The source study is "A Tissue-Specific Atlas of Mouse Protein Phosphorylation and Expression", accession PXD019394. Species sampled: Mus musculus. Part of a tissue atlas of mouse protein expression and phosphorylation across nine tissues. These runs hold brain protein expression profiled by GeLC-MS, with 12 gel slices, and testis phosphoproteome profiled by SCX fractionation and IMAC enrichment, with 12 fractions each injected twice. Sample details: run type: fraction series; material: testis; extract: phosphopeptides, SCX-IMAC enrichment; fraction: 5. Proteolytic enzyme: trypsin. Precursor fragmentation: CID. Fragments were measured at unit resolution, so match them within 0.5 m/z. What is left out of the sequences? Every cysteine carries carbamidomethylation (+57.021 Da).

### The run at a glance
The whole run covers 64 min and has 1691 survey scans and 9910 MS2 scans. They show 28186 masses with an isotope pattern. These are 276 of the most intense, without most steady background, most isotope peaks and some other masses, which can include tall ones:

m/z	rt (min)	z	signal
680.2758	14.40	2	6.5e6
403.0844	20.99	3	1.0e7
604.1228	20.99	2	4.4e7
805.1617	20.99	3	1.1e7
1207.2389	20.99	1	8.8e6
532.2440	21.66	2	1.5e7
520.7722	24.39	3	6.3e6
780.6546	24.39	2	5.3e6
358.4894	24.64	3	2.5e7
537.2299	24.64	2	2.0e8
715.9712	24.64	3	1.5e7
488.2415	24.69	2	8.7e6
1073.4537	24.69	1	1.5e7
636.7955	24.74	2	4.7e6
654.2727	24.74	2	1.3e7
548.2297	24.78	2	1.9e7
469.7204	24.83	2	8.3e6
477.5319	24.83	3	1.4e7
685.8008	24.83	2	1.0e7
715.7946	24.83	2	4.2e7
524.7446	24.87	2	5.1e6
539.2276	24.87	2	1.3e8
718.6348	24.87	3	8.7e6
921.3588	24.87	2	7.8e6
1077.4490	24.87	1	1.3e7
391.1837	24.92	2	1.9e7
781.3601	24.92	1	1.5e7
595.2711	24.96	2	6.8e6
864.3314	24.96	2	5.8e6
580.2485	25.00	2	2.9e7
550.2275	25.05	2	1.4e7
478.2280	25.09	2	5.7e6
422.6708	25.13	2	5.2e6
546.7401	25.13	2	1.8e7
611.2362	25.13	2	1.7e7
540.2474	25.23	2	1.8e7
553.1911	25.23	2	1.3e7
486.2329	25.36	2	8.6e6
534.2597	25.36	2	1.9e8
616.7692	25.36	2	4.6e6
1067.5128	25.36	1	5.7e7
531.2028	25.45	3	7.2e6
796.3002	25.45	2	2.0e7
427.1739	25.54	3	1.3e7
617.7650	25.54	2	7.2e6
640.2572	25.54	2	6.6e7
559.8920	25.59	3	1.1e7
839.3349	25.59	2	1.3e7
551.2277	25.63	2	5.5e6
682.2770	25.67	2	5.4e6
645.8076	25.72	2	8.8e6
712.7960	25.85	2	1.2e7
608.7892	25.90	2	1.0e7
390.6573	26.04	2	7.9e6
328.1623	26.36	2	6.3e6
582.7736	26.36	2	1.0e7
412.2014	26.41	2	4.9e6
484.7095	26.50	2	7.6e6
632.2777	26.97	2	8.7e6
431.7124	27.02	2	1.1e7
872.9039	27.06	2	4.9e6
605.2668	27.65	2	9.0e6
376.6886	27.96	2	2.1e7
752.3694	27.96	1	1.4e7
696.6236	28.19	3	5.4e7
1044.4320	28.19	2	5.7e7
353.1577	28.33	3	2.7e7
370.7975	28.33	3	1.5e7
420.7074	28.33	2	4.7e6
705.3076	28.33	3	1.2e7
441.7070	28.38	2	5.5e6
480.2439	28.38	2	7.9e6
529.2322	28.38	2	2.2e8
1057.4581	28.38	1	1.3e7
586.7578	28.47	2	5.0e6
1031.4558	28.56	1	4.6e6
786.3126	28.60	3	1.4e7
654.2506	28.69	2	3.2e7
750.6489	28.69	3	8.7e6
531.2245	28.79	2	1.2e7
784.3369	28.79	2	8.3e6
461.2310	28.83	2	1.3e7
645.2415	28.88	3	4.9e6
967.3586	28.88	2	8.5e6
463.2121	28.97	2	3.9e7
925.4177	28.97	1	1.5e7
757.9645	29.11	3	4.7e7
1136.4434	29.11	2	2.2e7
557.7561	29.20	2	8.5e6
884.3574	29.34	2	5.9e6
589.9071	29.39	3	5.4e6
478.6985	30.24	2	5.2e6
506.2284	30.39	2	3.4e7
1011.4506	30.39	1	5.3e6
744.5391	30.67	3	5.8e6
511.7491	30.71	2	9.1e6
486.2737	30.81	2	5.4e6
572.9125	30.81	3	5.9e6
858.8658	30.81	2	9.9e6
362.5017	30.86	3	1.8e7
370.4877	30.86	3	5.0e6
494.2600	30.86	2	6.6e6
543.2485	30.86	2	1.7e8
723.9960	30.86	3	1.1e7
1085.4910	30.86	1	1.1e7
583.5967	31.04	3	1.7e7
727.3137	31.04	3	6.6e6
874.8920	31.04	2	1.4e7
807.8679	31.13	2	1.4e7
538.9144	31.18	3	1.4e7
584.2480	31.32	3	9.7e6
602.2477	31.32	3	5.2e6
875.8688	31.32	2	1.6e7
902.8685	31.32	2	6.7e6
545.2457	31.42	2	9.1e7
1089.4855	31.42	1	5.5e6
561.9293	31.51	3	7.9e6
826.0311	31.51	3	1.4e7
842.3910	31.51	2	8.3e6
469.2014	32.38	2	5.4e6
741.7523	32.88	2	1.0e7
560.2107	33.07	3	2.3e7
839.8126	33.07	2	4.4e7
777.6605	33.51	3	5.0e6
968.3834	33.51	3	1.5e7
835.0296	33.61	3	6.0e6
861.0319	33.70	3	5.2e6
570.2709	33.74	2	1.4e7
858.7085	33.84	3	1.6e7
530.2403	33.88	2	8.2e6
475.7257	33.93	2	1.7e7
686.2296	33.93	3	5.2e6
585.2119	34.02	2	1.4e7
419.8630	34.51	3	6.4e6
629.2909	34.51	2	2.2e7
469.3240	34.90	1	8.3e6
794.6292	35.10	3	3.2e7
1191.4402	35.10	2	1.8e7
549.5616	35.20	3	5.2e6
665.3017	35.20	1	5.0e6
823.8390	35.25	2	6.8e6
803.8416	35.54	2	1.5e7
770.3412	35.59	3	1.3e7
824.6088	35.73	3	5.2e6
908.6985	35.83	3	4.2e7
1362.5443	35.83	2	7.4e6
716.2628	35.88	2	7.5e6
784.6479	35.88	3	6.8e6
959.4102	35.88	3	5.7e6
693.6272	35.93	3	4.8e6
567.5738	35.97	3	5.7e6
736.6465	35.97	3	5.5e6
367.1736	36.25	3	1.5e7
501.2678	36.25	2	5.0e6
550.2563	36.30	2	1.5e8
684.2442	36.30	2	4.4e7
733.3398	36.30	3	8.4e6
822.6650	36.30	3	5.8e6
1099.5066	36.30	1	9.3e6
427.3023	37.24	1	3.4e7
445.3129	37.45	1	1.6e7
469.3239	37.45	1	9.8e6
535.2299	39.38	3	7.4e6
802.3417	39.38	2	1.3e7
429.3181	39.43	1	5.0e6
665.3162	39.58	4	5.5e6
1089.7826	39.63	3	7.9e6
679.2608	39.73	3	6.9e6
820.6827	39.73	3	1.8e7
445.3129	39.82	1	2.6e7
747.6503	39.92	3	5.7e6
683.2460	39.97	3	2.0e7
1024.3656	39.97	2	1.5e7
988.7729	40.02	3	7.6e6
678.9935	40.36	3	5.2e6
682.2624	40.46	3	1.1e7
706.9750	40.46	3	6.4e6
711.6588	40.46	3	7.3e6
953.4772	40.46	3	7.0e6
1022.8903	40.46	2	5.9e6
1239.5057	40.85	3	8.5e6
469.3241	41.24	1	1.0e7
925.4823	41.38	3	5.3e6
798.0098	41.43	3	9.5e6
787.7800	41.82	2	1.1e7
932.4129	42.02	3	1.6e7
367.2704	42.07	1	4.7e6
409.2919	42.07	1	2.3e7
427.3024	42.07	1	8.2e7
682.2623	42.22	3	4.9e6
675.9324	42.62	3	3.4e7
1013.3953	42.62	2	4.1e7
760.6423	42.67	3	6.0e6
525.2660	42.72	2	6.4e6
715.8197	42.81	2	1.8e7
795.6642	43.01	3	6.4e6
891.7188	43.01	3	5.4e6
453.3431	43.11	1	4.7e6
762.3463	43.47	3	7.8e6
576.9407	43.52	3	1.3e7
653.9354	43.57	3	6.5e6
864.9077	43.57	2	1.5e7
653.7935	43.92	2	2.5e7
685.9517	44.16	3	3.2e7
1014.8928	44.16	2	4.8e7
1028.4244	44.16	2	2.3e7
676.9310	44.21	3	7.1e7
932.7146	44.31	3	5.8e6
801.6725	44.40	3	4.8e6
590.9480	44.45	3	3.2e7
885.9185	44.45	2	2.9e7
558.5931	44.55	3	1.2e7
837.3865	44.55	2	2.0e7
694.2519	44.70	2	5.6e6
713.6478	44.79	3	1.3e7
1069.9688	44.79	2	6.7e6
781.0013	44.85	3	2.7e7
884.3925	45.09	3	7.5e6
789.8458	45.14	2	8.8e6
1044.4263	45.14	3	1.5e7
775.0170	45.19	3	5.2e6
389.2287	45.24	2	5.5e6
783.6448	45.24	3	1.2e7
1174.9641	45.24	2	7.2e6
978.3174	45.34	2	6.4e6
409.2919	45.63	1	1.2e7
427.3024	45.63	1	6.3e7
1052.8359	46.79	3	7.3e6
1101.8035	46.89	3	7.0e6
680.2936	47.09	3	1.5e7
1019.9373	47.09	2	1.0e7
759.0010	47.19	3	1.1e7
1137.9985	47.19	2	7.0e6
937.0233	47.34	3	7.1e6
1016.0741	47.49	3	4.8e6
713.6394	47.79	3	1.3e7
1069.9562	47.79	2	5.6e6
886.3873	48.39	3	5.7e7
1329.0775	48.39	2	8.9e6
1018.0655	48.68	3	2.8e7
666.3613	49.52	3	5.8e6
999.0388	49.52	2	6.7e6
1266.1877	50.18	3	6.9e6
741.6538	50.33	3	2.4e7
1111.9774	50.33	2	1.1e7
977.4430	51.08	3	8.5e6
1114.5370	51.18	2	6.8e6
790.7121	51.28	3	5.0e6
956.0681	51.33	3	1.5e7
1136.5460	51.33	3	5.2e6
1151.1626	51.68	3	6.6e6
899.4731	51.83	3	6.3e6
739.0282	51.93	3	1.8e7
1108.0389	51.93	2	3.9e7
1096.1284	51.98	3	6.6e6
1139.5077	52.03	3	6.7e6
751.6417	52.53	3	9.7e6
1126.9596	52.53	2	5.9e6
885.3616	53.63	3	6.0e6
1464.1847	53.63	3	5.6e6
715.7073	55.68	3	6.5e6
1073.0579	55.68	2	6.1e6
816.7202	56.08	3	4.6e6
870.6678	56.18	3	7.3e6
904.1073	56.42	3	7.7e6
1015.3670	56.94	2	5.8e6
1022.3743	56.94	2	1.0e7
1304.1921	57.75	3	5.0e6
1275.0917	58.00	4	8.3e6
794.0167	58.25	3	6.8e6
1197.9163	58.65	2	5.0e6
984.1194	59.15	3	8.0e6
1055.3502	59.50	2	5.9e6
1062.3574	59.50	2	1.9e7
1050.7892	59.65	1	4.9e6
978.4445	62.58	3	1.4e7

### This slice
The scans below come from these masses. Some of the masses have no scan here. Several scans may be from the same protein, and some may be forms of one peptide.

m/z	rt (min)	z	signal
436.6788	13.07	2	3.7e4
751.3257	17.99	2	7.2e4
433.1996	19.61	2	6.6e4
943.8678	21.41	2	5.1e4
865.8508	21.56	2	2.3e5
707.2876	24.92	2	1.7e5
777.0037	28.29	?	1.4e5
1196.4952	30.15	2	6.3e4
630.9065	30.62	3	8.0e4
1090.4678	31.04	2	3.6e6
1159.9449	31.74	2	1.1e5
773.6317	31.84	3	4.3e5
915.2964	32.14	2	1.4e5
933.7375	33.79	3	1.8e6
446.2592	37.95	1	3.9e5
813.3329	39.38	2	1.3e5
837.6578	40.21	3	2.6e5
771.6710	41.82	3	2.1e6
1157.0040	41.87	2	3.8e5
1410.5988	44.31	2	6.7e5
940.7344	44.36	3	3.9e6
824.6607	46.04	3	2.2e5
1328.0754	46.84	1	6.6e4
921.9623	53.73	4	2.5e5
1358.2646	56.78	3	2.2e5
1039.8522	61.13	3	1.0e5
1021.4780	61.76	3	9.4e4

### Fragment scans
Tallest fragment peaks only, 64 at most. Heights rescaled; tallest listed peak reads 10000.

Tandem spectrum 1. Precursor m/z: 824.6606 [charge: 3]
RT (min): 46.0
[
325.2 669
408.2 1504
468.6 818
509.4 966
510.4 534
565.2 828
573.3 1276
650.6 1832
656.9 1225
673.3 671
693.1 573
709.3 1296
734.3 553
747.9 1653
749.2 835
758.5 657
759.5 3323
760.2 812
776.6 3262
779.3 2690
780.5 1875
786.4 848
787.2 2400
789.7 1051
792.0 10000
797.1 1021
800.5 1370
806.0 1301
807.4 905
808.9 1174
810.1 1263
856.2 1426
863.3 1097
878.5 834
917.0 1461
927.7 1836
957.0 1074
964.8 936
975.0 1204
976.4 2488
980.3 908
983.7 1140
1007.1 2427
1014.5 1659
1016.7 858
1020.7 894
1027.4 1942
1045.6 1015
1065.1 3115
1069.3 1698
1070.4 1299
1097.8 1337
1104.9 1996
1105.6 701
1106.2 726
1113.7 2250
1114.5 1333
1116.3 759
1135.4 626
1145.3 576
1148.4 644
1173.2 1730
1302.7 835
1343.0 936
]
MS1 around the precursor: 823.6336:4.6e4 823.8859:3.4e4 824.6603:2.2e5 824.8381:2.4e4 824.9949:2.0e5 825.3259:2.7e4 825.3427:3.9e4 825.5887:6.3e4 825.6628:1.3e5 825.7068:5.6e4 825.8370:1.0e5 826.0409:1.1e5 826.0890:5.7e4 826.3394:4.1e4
Suggested sequence: NMAQDLQDKES(ph)S(ph)GEEEIFNK - 0.99
From: Leucine rich repeat containing 37A (Lrrc37a, B1AWG4)
Peak identities:
* 408.2 = y3
* 779.3 = y6
* 957.0 = y15²⁺
* 1014.5 = y16²⁺
* 673.3 = b6
* 976.4 = b16²⁺
* 1106.2 = b18²⁺
* 1065.1 = y18-H3PO4²⁺
* 1027.4 = b9-NH3
* 792.0 = p-H3PO4³⁺

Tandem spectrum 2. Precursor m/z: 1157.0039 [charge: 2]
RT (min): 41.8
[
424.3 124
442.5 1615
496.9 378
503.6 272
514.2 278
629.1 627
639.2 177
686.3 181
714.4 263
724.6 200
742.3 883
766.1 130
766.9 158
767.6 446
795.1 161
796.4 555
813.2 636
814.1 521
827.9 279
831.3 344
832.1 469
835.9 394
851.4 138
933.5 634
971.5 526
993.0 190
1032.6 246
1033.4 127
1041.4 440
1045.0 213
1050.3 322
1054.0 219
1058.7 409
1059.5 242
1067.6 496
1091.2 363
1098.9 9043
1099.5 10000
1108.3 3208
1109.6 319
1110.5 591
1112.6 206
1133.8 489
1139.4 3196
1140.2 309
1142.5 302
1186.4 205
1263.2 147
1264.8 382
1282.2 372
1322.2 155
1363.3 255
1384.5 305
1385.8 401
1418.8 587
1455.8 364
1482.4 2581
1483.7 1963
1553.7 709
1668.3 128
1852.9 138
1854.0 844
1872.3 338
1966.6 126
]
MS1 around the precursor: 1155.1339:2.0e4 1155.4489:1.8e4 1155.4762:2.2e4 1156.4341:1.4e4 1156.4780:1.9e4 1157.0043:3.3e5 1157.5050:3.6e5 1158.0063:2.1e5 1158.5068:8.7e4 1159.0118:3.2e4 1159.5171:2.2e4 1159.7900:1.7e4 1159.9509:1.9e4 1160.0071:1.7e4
Suggested sequence: EQNCDLAPS(ph)GEVS(ph)PVKPLGR - 0.99
From: Microprocessor complex subunit DGCR8 (Dgcr8, Q9EQM6)
Peak identities:
* 442.5 = y4
* 933.5 = y8
* 1032.6 = y9
* 1385.8 = y12
* 1482.4 = y13
* 1553.7 = y14
* 971.5 = y17²⁺
* 831.3 = b7
* 424.3 = y4-H2O
* 1384.5 = y13-H3PO4
* 1455.8 = y14-H3PO4
* 514.2 = b4-H2O
* 629.1 = b5-H2O
* 742.3 = b6-H2O
* 813.2 = b7-H2O
* 1854.0 = b16-H2O
* 1108.3 = p-H3PO4²⁺

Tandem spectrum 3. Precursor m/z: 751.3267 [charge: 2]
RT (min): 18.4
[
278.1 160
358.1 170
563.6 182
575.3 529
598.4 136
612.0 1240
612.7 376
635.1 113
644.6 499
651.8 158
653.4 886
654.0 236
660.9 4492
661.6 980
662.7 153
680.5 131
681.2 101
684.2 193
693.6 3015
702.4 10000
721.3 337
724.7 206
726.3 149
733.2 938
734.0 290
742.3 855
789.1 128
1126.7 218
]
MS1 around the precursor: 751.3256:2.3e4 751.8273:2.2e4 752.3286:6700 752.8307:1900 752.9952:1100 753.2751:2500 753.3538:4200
Suggested sequence: T(ph)PPQQKS(ph)PTTTR - 0.95
From: DENN domain-containing protein 5B (Dennd5b, A2RSQ0)
Peak identities:
* 575.3 = y5
* 1126.7 = y9
* 612.7 = y10²⁺
* 660.9 = y11²⁺
* 644.6 = y6-H3PO4
* 612.0 = y11-H3PO4²⁺
* 278.1 = b3-H3PO4
* 358.1 = b3-H2O
* 702.4 = p-H3PO4²⁺

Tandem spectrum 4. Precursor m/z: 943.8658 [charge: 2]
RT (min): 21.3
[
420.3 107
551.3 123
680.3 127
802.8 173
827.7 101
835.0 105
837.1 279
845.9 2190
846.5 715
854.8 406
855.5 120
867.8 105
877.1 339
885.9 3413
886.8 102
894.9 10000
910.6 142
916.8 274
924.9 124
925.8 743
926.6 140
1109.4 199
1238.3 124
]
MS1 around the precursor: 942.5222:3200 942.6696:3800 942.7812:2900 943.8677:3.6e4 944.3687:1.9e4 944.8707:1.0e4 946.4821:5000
Suggested sequence: S(ph)RTGS(ph)ESSQTGASATSGR - 0.25; SRT(ph)GS(ph)ESSQTGASATSGR - 0.10; S(ph)RT(ph)GSESSQTGASATSGR - 0.10
Too few site-determining ions to place the modification firmly.
From: Eukaryotic translation initiation factor 4B (Eif4b, Q8BGD9), if the peptide is right
Peak identities for the leading candidate:
* 551.3 = b5-H3PO4
* 680.3 = b6-H3PO4
* 837.1 = a7
* 894.9 = p-H3PO4²⁺

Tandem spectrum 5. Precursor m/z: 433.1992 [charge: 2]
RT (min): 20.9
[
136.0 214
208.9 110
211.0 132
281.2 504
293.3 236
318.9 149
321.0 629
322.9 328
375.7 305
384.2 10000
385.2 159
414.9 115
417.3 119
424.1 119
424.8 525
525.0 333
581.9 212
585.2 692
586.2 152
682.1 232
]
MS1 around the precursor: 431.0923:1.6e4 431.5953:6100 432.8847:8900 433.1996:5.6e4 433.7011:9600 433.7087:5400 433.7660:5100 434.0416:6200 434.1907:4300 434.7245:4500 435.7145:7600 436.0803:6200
Suggested sequence: LS(ph)PANQR - 0.75
From: Transcription intermediary factor 1-beta (Trim28, Q62318), if the peptide is right
Peak identities:
* 417.3 = y3
* 585.2 = y5
* 293.3 = y5²⁺
* 281.2 = b2
* 384.2 = p-H3PO4²⁺
* 586.2 = y5 iso1

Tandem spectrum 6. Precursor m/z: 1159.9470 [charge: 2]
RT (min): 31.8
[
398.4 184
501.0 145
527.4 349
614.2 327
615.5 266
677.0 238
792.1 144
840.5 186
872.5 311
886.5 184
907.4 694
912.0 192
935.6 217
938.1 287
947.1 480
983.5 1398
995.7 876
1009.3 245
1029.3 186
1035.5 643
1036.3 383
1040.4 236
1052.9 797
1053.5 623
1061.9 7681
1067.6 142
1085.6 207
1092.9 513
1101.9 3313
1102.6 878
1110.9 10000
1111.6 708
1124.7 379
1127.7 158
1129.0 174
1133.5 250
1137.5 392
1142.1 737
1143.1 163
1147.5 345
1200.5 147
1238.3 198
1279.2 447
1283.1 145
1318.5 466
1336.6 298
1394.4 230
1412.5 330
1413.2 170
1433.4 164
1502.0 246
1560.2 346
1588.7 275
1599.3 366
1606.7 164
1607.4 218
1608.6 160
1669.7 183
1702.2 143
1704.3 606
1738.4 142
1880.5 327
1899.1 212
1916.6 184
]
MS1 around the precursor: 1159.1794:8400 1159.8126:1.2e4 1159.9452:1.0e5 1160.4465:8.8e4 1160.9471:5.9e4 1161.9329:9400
Suggested sequence: TEARS(ph)S(ph)DEENGPPSSPDLDR - 0.90; T(ph)EARSS(ph)DEENGPPSSPDLDR - 0.05
Too few site-determining ions to place the modification firmly.
From: Proline-rich AKT1 substrate 1 (Akt1s1, Q9D1F4)
Peak identities for the leading candidate:
* 886.5 = y8
* 983.5 = y9
* 1040.4 = y10
* 1412.5 = y13
* 1009.3 = y17²⁺
* 907.4 = b7
* 1279.2 = b10
* 1336.6 = b11
* 1433.4 = b12
* 1916.6 = b17
* 1394.4 = y13-H2O
* 995.7 = y18-H3PO4²⁺
* 527.4 = b5-H3PO4
* 938.1 = b8-H3PO4
* 1238.3 = b11-H3PO4
* 1318.5 = b11-H2O
* 1606.7 = b15-H3PO4
* 1110.9 = p-H3PO4²⁺

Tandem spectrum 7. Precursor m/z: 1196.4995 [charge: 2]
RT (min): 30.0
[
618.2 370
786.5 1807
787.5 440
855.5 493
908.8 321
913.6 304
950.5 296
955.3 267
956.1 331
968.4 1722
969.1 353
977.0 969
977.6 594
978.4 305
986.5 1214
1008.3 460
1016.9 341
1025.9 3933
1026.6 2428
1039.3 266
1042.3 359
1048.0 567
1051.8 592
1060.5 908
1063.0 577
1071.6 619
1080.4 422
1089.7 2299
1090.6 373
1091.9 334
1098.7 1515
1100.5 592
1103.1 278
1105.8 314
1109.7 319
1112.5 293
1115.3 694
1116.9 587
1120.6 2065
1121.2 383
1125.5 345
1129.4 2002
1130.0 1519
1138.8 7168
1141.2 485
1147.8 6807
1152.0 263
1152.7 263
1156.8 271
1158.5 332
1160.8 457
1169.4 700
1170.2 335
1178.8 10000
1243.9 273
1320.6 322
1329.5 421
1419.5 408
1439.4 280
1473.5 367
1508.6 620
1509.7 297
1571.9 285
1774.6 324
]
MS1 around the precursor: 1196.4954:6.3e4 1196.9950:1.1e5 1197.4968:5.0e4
Suggested sequence: SSS(ph)PGAGGGHSTSTSTS(ph)PATTLQR - 0.80
From: IQ motif and SEC7 domain-containing protein 2 (Iqsec2, Q5DU25), if the peptide is right
Peak identities:
* 618.2 = y5
* 786.5 = y7
* 1329.5 = y12
* 913.6 = y18²⁺
* 1025.9 = y21²⁺
* 1439.4 = b16
* 1774.6 = b19
* 855.5 = y8-H3PO4
* 968.4 = y20-H2O²⁺
* 977.0 = y21-H3PO4²⁺
* 1320.6 = b15-H2O
* 1508.6 = b17-H3PO4
* 1060.5 = b23-H3PO4²⁺ or y22-H3PO4²⁺
* 1147.8 = p-H3PO4²⁺
* 787.5 = y7 iso1
* 1509.7 = b17-H3PO4 iso1

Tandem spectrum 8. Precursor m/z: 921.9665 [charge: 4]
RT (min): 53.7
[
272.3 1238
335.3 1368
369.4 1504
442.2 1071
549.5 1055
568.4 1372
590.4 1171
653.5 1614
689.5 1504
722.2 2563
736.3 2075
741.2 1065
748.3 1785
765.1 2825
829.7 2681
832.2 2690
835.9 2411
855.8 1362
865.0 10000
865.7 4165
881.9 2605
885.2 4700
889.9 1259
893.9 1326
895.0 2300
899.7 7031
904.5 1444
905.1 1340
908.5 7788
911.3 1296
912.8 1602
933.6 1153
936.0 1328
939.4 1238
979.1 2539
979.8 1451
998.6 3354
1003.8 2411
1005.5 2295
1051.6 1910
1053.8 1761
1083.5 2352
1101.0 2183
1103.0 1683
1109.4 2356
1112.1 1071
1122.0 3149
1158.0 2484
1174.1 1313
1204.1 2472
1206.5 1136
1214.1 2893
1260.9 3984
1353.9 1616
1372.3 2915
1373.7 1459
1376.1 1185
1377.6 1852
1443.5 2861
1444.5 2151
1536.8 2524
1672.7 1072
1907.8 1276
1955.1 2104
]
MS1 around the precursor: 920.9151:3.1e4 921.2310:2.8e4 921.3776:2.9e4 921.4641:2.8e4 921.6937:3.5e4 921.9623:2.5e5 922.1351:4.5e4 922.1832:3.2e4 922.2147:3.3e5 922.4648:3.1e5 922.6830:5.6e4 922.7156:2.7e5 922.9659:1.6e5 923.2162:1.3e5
Suggested sequence: LASPSGSTSSGLEVVAPEVTSAPVSGPGILDDSATICR - 0.90
From: Transcription intermediary factor 1-beta (Trim28, Q62318)
Peak identities:
* 335.3 = y2
* 549.5 = y4
* 829.7 = y16²⁺
* 865.0 = y17²⁺
* 908.5 = y18²⁺
* 1122.0 = y22²⁺
* 1206.5 = y24²⁺
* 1377.6 = y27²⁺
* 272.3 = b3
* 369.4 = b4
* 885.2 = b19²⁺
* 979.1 = b21²⁺
* 1005.5 = b22-H2O²⁺
* 904.5 = a11

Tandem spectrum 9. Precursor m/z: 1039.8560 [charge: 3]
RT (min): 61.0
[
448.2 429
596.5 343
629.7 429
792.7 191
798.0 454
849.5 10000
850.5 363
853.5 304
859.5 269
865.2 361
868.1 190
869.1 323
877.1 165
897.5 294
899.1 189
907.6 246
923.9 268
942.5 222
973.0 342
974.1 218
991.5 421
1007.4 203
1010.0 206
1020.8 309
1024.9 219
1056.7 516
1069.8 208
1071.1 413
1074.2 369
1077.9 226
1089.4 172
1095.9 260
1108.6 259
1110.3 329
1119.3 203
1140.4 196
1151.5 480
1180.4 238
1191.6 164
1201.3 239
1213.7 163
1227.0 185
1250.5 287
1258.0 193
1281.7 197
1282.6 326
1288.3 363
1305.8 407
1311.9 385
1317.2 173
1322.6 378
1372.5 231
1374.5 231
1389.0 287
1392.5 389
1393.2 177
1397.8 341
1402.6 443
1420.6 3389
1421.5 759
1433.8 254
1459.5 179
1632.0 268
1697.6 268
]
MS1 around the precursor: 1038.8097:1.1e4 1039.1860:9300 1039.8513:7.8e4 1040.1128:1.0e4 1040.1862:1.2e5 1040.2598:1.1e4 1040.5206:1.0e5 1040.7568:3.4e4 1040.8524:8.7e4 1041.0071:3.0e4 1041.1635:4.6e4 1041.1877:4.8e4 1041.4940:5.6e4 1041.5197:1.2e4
Suggested sequence: no peptide assigned

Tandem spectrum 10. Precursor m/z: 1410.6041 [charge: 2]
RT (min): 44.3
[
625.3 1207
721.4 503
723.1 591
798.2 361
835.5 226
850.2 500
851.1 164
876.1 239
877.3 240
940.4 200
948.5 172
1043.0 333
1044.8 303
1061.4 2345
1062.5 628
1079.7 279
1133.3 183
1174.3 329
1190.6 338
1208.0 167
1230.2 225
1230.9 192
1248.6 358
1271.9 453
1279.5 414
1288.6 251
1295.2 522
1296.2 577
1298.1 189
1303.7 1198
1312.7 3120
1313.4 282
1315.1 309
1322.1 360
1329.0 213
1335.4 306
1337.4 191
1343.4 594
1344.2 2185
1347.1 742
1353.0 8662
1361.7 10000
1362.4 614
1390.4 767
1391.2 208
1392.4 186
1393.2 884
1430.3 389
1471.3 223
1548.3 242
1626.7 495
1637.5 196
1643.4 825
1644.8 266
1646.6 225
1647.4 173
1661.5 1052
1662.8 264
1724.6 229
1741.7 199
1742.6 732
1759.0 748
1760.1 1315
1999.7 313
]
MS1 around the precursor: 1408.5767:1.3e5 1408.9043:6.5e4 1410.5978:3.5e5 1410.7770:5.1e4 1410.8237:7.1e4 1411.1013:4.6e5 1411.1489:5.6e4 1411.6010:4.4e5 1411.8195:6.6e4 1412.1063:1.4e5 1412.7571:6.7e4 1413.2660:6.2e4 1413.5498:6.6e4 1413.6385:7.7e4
Suggested sequence: GGNNRGS(ph)PGALSS(ph)DSELPENPYSQVK - 0.45; GGNNRGS(ph)PGALS(ph)SDSELPENPYSQVK - 0.25; GGNNRGSPGALS(ph)S(ph)DSELPENPYSQVK - 0.20
Too few site-determining ions to place the modification firmly.
From: Cingulin (Cgn, P59242)
Peak identities for the leading candidate:
* 721.4 = y6
* 835.5 = y7
* 1303.7 = y11
* 1760.1 = y15
* 723.1 = b7
* 877.3 = b9
* 948.5 = b10
* 1430.3 = b14
* 1646.6 = b16
* 1190.6 = y22-H3PO4²⁺
* 625.3 = b7-H3PO4
* 1759.0 = b18-H3PO4
* 1061.4 = b11 or y9
* 1661.5 = b17-H3PO4 or y15-H3PO4
* 1361.7 = p-H3PO4²⁺

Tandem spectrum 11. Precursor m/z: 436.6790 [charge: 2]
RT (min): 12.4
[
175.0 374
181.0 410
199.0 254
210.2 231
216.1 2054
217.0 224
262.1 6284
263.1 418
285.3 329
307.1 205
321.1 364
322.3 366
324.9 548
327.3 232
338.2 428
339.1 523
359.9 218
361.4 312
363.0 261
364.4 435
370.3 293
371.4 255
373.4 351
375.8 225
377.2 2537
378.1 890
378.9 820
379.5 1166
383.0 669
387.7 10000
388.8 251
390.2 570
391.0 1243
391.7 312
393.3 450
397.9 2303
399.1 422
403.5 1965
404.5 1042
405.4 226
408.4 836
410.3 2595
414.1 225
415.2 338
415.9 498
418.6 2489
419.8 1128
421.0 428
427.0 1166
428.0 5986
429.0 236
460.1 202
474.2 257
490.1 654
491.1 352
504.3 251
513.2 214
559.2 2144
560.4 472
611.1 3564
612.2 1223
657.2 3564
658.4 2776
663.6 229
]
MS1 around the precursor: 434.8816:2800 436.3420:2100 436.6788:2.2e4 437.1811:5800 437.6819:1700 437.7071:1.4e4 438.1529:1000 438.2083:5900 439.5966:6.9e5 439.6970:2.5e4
Suggested sequence: SQS(ph)LDSR - 0.99
From: Cingulin (Cgn, P59242)
Peak identities:
* 175.0 = y1
* 262.1 = y2
* 377.2 = y3
* 657.2 = y5
* 216.1 = b2
* 383.0 = b3
* 611.1 = b5
* 559.2 = y5-H3PO4
* 199.0 = b2-NH3
* 513.2 = b5-H3PO4
* 387.7 = p-H3PO4²⁺
* 428.0 = p-H2O²⁺
* 378.1 = y3 iso1
* 560.4 = y5-H3PO4 iso1
* 612.2 = b5 iso1

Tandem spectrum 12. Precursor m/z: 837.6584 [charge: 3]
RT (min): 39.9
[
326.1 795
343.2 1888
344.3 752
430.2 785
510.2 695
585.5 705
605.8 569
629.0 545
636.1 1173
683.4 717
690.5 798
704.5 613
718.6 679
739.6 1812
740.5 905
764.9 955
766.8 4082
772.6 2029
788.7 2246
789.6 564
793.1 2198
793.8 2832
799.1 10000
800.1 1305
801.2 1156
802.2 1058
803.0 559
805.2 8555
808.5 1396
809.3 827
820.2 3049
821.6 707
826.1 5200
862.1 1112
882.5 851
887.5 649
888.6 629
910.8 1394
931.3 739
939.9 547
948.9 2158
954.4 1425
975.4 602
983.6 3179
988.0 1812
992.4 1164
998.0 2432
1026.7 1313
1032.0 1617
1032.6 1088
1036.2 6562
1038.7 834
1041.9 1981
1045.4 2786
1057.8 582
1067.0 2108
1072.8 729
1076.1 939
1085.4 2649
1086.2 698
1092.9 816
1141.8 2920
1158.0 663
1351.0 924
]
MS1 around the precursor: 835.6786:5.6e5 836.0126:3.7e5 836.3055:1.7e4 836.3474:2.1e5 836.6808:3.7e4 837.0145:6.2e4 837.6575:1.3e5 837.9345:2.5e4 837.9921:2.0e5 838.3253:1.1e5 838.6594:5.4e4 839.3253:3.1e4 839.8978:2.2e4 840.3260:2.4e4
Suggested sequence: NDLSSSSGS(ph)LNLSHGS(ph)SS(ph)LEHR - 0.25; NDLSSSSGS(ph)LNLSHGSS(ph)S(ph)LEHR - 0.20; NDLSSSSGS(ph)LNLSHGS(ph)S(ph)SLEHR - 0.15; NDLSSSSGSLNLS(ph)HGS(ph)SS(ph)LEHR - 0.10
Too few site-determining ions to place the modification firmly.
From: Rho guanine nucleotide exchange factor 10 (Arhgef10, Q8C033), if the peptide is right
Peak identities for the leading candidate:
* 808.5 = y6
* 975.4 = y7
* 585.5 = y9²⁺
* 799.1 = y13²⁺
* 882.5 = y14²⁺
* 910.8 = y15²⁺
* 954.4 = y16²⁺
* 998.0 = y17²⁺
* 1041.9 = y18²⁺
* 1085.4 = y19²⁺
* 1141.8 = y20²⁺
* 343.2 = b3
* 430.2 = b4
* 1036.2 = b19²⁺
* 862.1 = y15-H3PO4²⁺
* 948.9 = y17-H3PO4²⁺
* 992.4 = y18-H3PO4²⁺
* 1076.1 = y19-H2O²⁺
* 326.1 = b3-NH3
* 1032.6 = y8 or y18-H2O²⁺
* 805.2 = p-H3PO4³⁺
* 809.3 = y6 iso1

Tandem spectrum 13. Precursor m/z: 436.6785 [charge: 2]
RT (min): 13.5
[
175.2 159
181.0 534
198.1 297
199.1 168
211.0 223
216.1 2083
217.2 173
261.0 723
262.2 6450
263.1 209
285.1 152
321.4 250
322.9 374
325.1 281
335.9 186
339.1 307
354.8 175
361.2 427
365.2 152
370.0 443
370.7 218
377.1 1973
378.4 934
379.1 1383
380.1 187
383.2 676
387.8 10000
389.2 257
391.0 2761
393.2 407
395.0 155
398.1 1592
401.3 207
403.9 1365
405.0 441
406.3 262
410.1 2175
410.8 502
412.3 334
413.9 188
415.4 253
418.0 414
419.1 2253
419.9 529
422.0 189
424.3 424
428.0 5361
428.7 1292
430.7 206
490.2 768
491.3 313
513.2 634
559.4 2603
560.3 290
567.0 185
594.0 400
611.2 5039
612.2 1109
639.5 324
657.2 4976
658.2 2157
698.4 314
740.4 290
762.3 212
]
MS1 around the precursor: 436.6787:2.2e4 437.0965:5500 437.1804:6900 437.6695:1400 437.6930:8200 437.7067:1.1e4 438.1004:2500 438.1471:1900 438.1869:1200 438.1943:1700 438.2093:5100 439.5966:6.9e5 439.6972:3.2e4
Same precursor as scan 11. Shared peaks include that scan's b2, b3, b5, y2, y3 and y5.
Suggested sequence: SQS(ph)LDSR - 0.99
From: Cingulin (Cgn, P59242)
Peak identities:
* 262.2 = y2
* 377.1 = y3
* 490.2 = y4
* 657.2 = y5
* 216.1 = b2
* 383.2 = b3
* 611.2 = b5
* 559.4 = y5-H3PO4
* 198.1 = b2-H2O
* 285.1 = b3-H3PO4
* 398.1 = b4-H3PO4
* 513.2 = b5-H3PO4
* 387.8 = p-H3PO4²⁺
* 428.0 = p-H2O²⁺
* 491.3 = y4 iso1
* 560.3 = y5-H3PO4 iso1
* 612.2 = b5 iso1
* 658.2 = y5 iso1

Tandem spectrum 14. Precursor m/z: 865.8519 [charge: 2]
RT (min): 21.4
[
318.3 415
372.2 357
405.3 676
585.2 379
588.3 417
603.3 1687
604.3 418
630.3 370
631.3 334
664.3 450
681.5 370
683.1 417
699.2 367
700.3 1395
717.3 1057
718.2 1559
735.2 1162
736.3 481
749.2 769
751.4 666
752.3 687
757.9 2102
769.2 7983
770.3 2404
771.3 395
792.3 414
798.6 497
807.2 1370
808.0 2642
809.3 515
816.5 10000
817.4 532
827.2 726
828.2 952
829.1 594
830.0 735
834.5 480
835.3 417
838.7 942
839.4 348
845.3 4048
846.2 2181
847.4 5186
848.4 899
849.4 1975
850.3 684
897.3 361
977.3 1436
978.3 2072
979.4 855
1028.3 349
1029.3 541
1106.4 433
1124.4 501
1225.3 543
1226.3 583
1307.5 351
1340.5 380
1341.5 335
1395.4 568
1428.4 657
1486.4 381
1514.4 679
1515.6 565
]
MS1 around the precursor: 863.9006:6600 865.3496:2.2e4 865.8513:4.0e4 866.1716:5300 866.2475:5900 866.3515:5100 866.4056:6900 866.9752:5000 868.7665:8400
Suggested sequence: SQSSDTEQPS(ph)PTSGGGK via the M+1 peak - 0.98
From: Eukaryotic translation initiation factor 4B (Eif4b, Q8BGD9)
Peak identities:
* 318.3 = y4
* 405.3 = y5
* 603.3 = y7
* 1124.4 = y11
* 1340.5 = y13
* 757.9 = y15²⁺
* 735.2 = b7
* 585.2 = y7-H2O
* 752.3 = y8-H2O
* 769.2 = y9-H3PO4
* 849.4 = y9-H2O
* 897.3 = y10-H3PO4
* 977.3 = y10-H2O
* 978.3 = y10-NH3
* 1106.4 = y11-H2O
* 372.2 = b4-H2O
* 588.3 = b6-H2O
* 717.3 = b7-H2O
* 718.2 = b7-NH3
* 845.3 = b8-H2O
* 1029.3 = b10-H3PO4
* 1307.5 = b12-H2O
* 1395.4 = b13-NH3
* 1428.4 = b15-H3PO4
* 816.5 = p-H3PO4²⁺
* 604.3 = y7 iso1
* 736.3 = b7 iso1
* 979.4 = y10-NH3 iso1
* 1341.5 = y13 iso1

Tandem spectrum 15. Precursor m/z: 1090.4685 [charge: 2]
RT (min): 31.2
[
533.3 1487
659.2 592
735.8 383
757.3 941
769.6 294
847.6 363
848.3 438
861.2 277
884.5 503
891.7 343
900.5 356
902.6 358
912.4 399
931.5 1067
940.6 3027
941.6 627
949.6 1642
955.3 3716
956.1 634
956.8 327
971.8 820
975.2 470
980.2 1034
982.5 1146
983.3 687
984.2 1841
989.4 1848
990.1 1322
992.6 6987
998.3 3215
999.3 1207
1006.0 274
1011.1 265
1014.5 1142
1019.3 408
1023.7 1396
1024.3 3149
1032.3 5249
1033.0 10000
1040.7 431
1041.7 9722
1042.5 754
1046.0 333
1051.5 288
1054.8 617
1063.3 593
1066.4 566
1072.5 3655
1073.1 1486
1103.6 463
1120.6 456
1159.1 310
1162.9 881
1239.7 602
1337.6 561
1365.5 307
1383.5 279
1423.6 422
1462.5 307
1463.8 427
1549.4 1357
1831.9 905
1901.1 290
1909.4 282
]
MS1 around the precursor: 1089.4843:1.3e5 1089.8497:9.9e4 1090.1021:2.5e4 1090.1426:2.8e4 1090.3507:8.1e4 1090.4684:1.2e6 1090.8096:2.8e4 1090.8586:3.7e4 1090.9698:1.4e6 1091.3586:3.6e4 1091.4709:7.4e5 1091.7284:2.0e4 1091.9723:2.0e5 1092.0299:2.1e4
Suggested sequence: SPSSLSANVTSS(ph)PKGS(ph)PSSSR - 0.35; SPSS(ph)LSANVTSSPKGS(ph)PSSSR - 0.10; SPSSLS(ph)ANVTSSPKGS(ph)PSSSR - 0.10; SPS(ph)SLSANVTSSPKGS(ph)PSSSR - 0.10
Too few site-determining ions to place the modification firmly.
From: Ubiquitin carboxyl-terminal hydrolase 32 (Usp32, F8VPZ3), if the peptide is right
Peak identities for the leading candidate:
* 533.3 = y5
* 757.3 = y7
* 982.5 = y9
* 1337.6 = y12
* 955.3 = y18²⁺
* 1423.6 = b14
* 1831.9 = b18
* 659.2 = y7-H3PO4
* 884.5 = y9-H3PO4
* 1051.5 = y10-H3PO4
* 1239.7 = y12-H3PO4
* 949.6 = y19-H3PO4²⁺
* 989.4 = y19-H2O²⁺
* 1014.5 = b11-NH3
* 1463.8 = b15-NH3
* 998.3 = y20-H3PO4²⁺ or y19²⁺
* 1041.7 = p-H3PO4²⁺
* 983.3 = y9 iso1

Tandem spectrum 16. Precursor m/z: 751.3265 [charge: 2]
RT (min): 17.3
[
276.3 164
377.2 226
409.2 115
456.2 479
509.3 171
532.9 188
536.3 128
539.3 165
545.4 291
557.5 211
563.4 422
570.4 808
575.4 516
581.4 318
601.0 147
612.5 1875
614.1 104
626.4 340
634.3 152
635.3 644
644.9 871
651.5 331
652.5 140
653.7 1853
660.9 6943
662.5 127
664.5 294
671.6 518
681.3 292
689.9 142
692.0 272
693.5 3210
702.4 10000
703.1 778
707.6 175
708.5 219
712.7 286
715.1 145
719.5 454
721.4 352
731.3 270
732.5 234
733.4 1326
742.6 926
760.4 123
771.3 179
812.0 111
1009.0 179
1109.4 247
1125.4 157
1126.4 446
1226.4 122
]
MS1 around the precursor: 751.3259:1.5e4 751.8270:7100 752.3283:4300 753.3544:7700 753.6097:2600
The same precursor as scan 3. Shared peaks include scan 3's y5, y10²⁺ and y11²⁺.
Suggested sequence: T(ph)PPQQKS(ph)PTTTR - 0.98
From: DENN domain-containing protein 5B (Dennd5b, A2RSQ0)
Peak identities:
* 377.2 = y3
* 575.4 = y5
* 612.5 = y10²⁺
* 660.9 = y11²⁺
* 557.5 = y5-H2O
* 662.5 = b6-H3PO4
* 702.4 = p-H3PO4²⁺

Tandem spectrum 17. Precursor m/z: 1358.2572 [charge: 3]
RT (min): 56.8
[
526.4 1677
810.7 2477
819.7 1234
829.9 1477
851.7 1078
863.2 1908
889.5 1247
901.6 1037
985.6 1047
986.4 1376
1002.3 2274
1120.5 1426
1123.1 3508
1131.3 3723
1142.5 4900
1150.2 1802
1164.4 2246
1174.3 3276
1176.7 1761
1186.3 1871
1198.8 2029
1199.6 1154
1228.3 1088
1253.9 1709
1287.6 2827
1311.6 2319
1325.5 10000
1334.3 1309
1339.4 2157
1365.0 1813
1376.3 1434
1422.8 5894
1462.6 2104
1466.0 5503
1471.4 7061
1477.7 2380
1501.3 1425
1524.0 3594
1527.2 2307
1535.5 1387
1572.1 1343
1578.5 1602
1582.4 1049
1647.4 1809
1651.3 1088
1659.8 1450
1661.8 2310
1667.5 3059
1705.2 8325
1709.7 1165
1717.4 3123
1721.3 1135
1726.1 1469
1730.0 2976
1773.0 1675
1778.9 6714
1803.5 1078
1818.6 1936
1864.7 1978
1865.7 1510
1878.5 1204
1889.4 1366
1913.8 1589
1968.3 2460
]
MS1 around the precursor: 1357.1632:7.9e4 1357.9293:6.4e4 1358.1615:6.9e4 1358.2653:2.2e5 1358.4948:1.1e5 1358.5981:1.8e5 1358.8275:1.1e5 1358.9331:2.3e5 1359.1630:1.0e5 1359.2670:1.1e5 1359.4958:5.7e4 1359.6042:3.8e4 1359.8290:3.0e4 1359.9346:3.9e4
Suggested sequence: SAELDFPLEEPDSMGGDS(ph)GSMDEKDPLGAEAAAGALGQVK via the M+1 peak - 0.40; SAELDFPLEEPDS(ph)MGGDSGSMDEKDPLGAEAAAGALGQVK via the M+1 peak - 0.25; SAELDFPLEEPDSMGGDSGS(ph)MDEKDPLGAEAAAGALGQVK via the M+1 peak - 0.20
Too few site-determining ions to place the modification firmly.
From: Microprocessor complex subunit DGCR8 (Dgcr8, Q9EQM6)
Peak identities for the leading candidate:
* 1142.5 = y13
* 863.2 = y18²⁺
* 986.4 = y20²⁺
* 1198.8 = y24²⁺
* 1365.0 = y28²⁺
* 1422.8 = y29²⁺
* 1471.4 = y30²⁺
* 1535.5 = y31²⁺
* 1705.2 = y34²⁺
* 1778.9 = y35²⁺
* 1186.3 = y35³⁺
* 1131.3 = b10
* 1228.3 = b11
* 1174.3 = b22²⁺
* 1466.0 = b27²⁺
* 1913.8 = b38²⁺
* 1150.2 = y24-H3PO4²⁺
* 1730.0 = y35-H3PO4²⁺
* 1253.9 = b24-H3PO4²⁺
* 1311.6 = b25-H3PO4²⁺
* 1864.7 = b38-H3PO4²⁺
* 1002.3 = b9 or b20-H3PO4²⁺
* 1325.5 = p-H3PO4³⁺

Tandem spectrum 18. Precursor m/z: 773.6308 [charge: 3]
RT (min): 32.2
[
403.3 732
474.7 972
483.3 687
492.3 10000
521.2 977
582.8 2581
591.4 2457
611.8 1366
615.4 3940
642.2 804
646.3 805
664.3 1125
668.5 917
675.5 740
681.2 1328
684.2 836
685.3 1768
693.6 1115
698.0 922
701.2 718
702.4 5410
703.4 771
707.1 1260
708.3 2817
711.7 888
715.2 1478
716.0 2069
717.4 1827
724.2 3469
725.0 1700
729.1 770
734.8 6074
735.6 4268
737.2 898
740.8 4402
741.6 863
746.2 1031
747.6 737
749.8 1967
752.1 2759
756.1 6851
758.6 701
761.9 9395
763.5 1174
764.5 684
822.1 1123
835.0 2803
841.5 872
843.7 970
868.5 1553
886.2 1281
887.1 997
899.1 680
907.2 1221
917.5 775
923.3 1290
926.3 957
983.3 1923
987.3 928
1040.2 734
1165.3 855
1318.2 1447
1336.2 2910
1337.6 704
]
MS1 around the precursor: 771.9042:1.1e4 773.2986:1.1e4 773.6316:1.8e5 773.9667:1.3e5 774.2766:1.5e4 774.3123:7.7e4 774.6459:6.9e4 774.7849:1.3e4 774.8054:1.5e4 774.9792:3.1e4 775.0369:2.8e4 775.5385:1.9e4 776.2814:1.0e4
Suggested sequence: T(ph)EARS(ph)SDEENGPPSSPDLDR - 0.40; TEARS(ph)S(ph)DEENGPPSSPDLDR - 0.35; T(ph)EARSS(ph)DEENGPPSSPDLDR - 0.25
Too few site-determining ions to place the modification firmly.
From: Proline-rich AKT1 substrate 1 (Akt1s1, Q9D1F4)
Peak identities for the leading candidate:
* 403.3 = y3
* 615.4 = y5
* 702.4 = y6
* 886.2 = y8
* 983.3 = y9
* 492.3 = y9²⁺
* 1040.2 = y10
* 642.2 = y12²⁺
* 707.1 = y13²⁺
* 907.2 = b7
* 1165.3 = b9
* 1336.2 = b11
* 717.4 = b12²⁺
* 685.3 = y6-NH3
* 868.5 = y8-H2O
* 591.4 = b10-H3PO4²⁺
* 708.3 = b12-H2O²⁺
* 521.2 = b4-NH3 or y10²⁺
* 668.5 = b12-H3PO4²⁺ or b11²⁺
* 740.8 = p-H3PO4³⁺
* 703.4 = y6 iso1

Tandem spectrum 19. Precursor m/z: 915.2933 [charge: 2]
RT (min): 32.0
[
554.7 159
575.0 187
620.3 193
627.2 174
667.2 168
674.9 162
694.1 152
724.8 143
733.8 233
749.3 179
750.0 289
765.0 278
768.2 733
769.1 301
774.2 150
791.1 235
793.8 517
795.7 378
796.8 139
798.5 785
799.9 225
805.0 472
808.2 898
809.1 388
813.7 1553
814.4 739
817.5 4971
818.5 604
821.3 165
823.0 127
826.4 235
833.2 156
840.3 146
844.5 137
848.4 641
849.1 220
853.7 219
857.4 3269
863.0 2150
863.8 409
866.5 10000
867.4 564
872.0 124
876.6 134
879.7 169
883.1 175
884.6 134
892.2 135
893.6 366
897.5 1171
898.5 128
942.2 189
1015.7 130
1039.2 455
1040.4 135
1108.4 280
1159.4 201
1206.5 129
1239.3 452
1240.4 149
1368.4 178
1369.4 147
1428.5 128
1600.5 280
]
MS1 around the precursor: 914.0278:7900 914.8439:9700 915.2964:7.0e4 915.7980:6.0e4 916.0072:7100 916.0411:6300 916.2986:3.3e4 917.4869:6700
Suggested sequence: ASSRRS(ph)S(ph)FS(ph)MEEES - 0.20; AS(ph)SRRSS(ph)FS(ph)MEEES - 0.15; ASS(ph)RRSS(ph)FS(ph)MEEES - 0.15; AS(ph)SRRS(ph)SFS(ph)MEEES - 0.15
Too few site-determining ions to place the modification firmly.
From: Transcription factor E3 (Tfe3, Q64092), if the peptide is right
Peak identities for the leading candidate:
* 791.1 = y6
* 1039.2 = b8
* 863.0 = b13²⁺
* 840.3 = y7-H3PO4
* 1108.4 = b9-H3PO4
* 1239.3 = b10-H3PO4
* 1368.4 = b11-H3PO4
* 813.7 = b13-H3PO4²⁺
* 866.5 = p-H3PO4²⁺
* 1040.4 = b8 iso1
* 1240.4 = b10-H3PO4 iso1
* 1369.4 = b11-H3PO4 iso1

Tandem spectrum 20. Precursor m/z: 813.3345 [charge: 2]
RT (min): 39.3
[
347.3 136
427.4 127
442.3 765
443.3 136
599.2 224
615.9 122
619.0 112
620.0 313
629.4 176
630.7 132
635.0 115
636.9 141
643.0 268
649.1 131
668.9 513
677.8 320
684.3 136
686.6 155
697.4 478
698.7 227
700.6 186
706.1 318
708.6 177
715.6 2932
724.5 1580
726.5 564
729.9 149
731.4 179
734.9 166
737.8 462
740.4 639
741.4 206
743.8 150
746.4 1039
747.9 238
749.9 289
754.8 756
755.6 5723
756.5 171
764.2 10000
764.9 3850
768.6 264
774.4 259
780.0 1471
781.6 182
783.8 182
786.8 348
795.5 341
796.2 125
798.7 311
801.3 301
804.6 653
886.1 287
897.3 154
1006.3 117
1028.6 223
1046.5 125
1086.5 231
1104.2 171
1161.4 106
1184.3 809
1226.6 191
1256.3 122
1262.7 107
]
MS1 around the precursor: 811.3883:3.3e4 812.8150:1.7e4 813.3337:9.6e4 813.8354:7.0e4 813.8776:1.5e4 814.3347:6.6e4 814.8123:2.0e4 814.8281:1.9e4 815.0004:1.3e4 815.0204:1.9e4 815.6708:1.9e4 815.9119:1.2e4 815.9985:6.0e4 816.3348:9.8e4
Suggested sequence: unknown

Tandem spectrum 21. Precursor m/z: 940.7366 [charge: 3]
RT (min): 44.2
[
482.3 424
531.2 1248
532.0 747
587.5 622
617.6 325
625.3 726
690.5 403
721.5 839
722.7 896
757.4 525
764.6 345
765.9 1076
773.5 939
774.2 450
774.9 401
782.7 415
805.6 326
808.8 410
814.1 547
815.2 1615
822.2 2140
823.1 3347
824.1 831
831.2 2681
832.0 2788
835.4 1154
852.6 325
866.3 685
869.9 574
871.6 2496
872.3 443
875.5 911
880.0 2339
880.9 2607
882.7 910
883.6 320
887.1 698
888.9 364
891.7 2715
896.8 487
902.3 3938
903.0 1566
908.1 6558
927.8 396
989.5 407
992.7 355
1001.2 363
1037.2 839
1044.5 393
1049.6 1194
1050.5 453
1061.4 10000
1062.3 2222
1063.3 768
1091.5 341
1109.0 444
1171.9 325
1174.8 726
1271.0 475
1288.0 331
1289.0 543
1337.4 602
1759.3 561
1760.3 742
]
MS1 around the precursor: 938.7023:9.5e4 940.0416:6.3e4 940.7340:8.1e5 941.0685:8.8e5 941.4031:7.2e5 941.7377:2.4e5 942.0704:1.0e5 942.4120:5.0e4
Suggested sequence: GGNNRGSPGALS(ph)S(ph)DSELPENPYSQVK - 0.35; GGNNRGSPGALS(ph)SDS(ph)ELPENPYSQVK - 0.25; GGNNRGSPGALSS(ph)DS(ph)ELPENPYSQVK - 0.25
Too few site-determining ions to place the modification firmly.
From: Cingulin (Cgn, P59242)
Peak identities for the leading candidate:
* 721.5 = y6
* 835.4 = y7
* 1061.4 = y9
* 531.2 = y9²⁺
* 903.0 = y24³⁺
* 1044.5 = y9-NH3
* 625.3 = b7-H2O
* 774.9 = b16-H3PO4²⁺
* 831.2 = b17-H3PO4²⁺
* 880.0 = b18-H3PO4²⁺
* 815.2 = b16-H2O²⁺ or b16-NH3²⁺
* 871.6 = y15-H3PO4²⁺ or b17-H2O²⁺
* 908.1 = p-H3PO4³⁺
* 1062.3 = y9 iso1

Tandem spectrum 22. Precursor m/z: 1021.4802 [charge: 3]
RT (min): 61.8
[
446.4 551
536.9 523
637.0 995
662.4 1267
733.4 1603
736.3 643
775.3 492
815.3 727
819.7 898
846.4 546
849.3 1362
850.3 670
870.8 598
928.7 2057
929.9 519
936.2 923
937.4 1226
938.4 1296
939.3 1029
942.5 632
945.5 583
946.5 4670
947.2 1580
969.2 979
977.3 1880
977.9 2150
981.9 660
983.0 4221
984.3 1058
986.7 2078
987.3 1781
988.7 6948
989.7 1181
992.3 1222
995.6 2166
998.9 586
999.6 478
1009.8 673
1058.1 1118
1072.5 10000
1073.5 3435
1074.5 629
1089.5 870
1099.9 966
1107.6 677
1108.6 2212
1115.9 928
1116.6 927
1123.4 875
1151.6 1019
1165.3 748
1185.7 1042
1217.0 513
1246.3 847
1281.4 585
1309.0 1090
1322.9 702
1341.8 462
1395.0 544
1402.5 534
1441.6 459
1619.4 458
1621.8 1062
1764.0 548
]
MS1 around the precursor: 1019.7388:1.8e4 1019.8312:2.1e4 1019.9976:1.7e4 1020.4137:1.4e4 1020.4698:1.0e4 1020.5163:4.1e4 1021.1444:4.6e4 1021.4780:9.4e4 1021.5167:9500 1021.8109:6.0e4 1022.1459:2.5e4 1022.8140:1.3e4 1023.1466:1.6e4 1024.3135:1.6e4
Suggested sequence: TRS(ph)PDVISSASTALS(ph)QDIPEIASEALSR via the M+1 peak - 0.25; TRS(ph)PDVISSAS(ph)TALSQDIPEIASEALSR via the M+1 peak - 0.20; TRS(ph)PDVISS(ph)ASTALSQDIPEIASEALSR via the M+1 peak - 0.15; TRS(ph)PDVISSAST(ph)ALSQDIPEIASEALSR via the M+1 peak - 0.10
Too few site-determining ions to place the modification firmly.
From: Enhancer of mRNA-decapping protein 4 (Edc4, Q3UJB9), if the peptide is right
Peak identities for the leading candidate:
* 446.4 = y4
* 662.4 = y6
* 733.4 = y7
* 1072.5 = y10
* 536.9 = y10²⁺
* 1185.7 = y11
* 984.3 = y18²⁺
* 736.3 = b6
* 849.3 = b7
* 995.6 = b18²⁺
* 1108.6 = b20²⁺
* 1165.3 = b21²⁺
* 1309.0 = b24²⁺
* 1058.1 = y21-H3PO4²⁺
* 929.9 = b17-H2O²⁺
* 946.5 = b18-H3PO4²⁺
* 986.7 = b18-H2O²⁺
* 1115.9 = b21-H3PO4²⁺
* 1151.6 = b22-H3PO4²⁺
* 1395.0 = b27-H3PO4²⁺
* 1099.9 = b20-H2O²⁺ or b20-NH3²⁺
* 988.7 = p-H3PO4³⁺
* 850.3 = b7 iso1
* 1073.5 = y10 iso1

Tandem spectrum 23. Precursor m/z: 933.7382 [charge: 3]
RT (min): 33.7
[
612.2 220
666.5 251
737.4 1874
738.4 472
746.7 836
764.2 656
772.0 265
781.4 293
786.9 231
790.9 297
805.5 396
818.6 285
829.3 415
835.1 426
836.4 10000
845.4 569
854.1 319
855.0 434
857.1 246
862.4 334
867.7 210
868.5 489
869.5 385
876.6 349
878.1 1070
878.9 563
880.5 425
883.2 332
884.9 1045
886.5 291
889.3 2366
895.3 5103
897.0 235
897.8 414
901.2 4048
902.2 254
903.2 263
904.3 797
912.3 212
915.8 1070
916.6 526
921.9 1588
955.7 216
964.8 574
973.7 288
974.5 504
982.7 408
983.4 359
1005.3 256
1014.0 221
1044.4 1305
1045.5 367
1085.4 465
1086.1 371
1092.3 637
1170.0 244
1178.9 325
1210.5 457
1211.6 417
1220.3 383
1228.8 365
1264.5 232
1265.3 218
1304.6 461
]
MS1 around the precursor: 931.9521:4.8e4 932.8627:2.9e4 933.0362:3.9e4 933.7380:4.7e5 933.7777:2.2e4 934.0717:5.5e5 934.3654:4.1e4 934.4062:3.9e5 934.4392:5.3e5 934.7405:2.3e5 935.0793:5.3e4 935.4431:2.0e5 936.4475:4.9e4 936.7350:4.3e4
Suggested sequence: AEAATGEGSRNPS(ph)PSSGASTS(ph)PPGPTLR - 0.75; AEAATGEGSRNPSPS(ph)SGASTS(ph)PPGPTLR - 0.10
Too few site-determining ions to place the modification firmly.
From: Uncharacterized protein C15orf39 homolog (Q3TEI4)
Peak identities for the leading candidate:
* 737.4 = y7
* 904.3 = y8
* 1044.4 = b11
* 1210.5 = b13-H3PO4
* 805.5 = b18-H3PO4²⁺
* 746.7 = b15²⁺ or y15²⁺
* 889.3 = b19-NH3²⁺ or b19-H2O²⁺
* 901.2 = p-H3PO4³⁺
* 738.4 = y7 iso1
* 1045.5 = b11 iso1
* 1211.6 = b13-H3PO4 iso1

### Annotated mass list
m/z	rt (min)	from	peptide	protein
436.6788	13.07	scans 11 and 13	SQS(ph)LDSR	Cgn
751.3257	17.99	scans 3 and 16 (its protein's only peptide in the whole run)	T(ph)PPQQKS(ph)PTTTR	Dennd5b (rests on one peptide)
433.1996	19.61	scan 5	LS(ph)PANQR (uncertain)	Trim28, if the peptide is right
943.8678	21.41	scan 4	S(ph)RTGS(ph)ESSQTGASATSGR (only a guess)	Eif4b, if the peptide is right
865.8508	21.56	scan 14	SQSSDTEQPS(ph)PTSGGGK via the M+1 peak	Eif4b
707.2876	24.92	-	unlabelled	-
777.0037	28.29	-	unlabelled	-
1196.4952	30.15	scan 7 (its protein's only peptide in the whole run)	SSS(ph)PGAGGGHSTSTSTS(ph)PATTLQR (uncertain)	Iqsec2, if the peptide is right (rests on one peptide)
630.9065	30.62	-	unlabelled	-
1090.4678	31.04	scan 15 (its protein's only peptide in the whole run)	SPSSLSANVTSS(ph)PKGS(ph)PSSSR (only a guess)	Usp32, if the peptide is right (rests on one peptide)
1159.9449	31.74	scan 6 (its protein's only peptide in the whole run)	TEARS(ph)S(ph)DEENGPPSSPDLDR (site uncertain)	Akt1s1 (rests on one peptide)
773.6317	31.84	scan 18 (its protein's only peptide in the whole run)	T(ph)EARS(ph)SDEENGPPSSPDLDR (site uncertain)	Akt1s1 (rests on one peptide)
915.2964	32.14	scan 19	ASSRRS(ph)S(ph)FS(ph)MEEES (only a guess)	Tfe3, if the peptide is right
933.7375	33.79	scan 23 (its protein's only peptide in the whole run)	AEAATGEGSRNPS(ph)PSSGASTS(ph)PPGPTLR (site uncertain)	Uncharacterized protein C15orf39 homolog (Q3TEI4) (rests on one peptide)
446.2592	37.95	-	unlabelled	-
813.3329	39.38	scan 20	unlabelled	-
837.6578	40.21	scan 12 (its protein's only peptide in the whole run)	NDLSSSSGS(ph)LNLSHGS(ph)SS(ph)LEHR (only a guess)	Arhgef10, if the peptide is right (rests on one peptide)
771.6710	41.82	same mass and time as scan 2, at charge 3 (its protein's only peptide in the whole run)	EQNCDLAPS(ph)GEVS(ph)PVKPLGR	Dgcr8 (rests on one peptide)
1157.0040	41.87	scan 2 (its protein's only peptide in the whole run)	EQNCDLAPS(ph)GEVS(ph)PVKPLGR	Dgcr8 (rests on one peptide)
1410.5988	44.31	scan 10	GGNNRGS(ph)PGALSS(ph)DSELPENPYSQVK (site uncertain)	Cgn
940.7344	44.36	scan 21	GGNNRGSPGALS(ph)S(ph)DSELPENPYSQVK (site uncertain)	Cgn
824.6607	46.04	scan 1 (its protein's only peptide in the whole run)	NMAQDLQDKES(ph)S(ph)GEEEIFNK	Lrrc37a (rests on one peptide)
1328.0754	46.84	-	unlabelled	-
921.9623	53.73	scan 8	LASPSGSTSSGLEVVAPEVTSAPVSGPGILDDSATICR	Trim28
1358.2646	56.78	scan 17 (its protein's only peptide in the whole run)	SAELDFPLEEPDSMGGDS(ph)GSMDEKDPLGAEAAAGALGQVK via the M+1 peak (site uncertain)	Dgcr8 (rests on one peptide)
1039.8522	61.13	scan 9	unlabelled	-
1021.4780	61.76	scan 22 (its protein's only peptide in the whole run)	TRS(ph)PDVISSASTALS(ph)QDIPEIASEALSR via the M+1 peak (only a guess)	Edc4, if the peptide is right (rests on one peptide)

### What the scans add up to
- Scans 2 and 17: 2 peptides of Microprocessor complex subunit DGCR8 (Dgcr8, Q9EQM6). These scans cover residues 365-424 of its 773 residues.
- Scans 10, 11, 13 and 21: 2 peptides of Cingulin (Cgn, P59242). These scans cover residues 78-103 and 206-212 of its 1191 residues.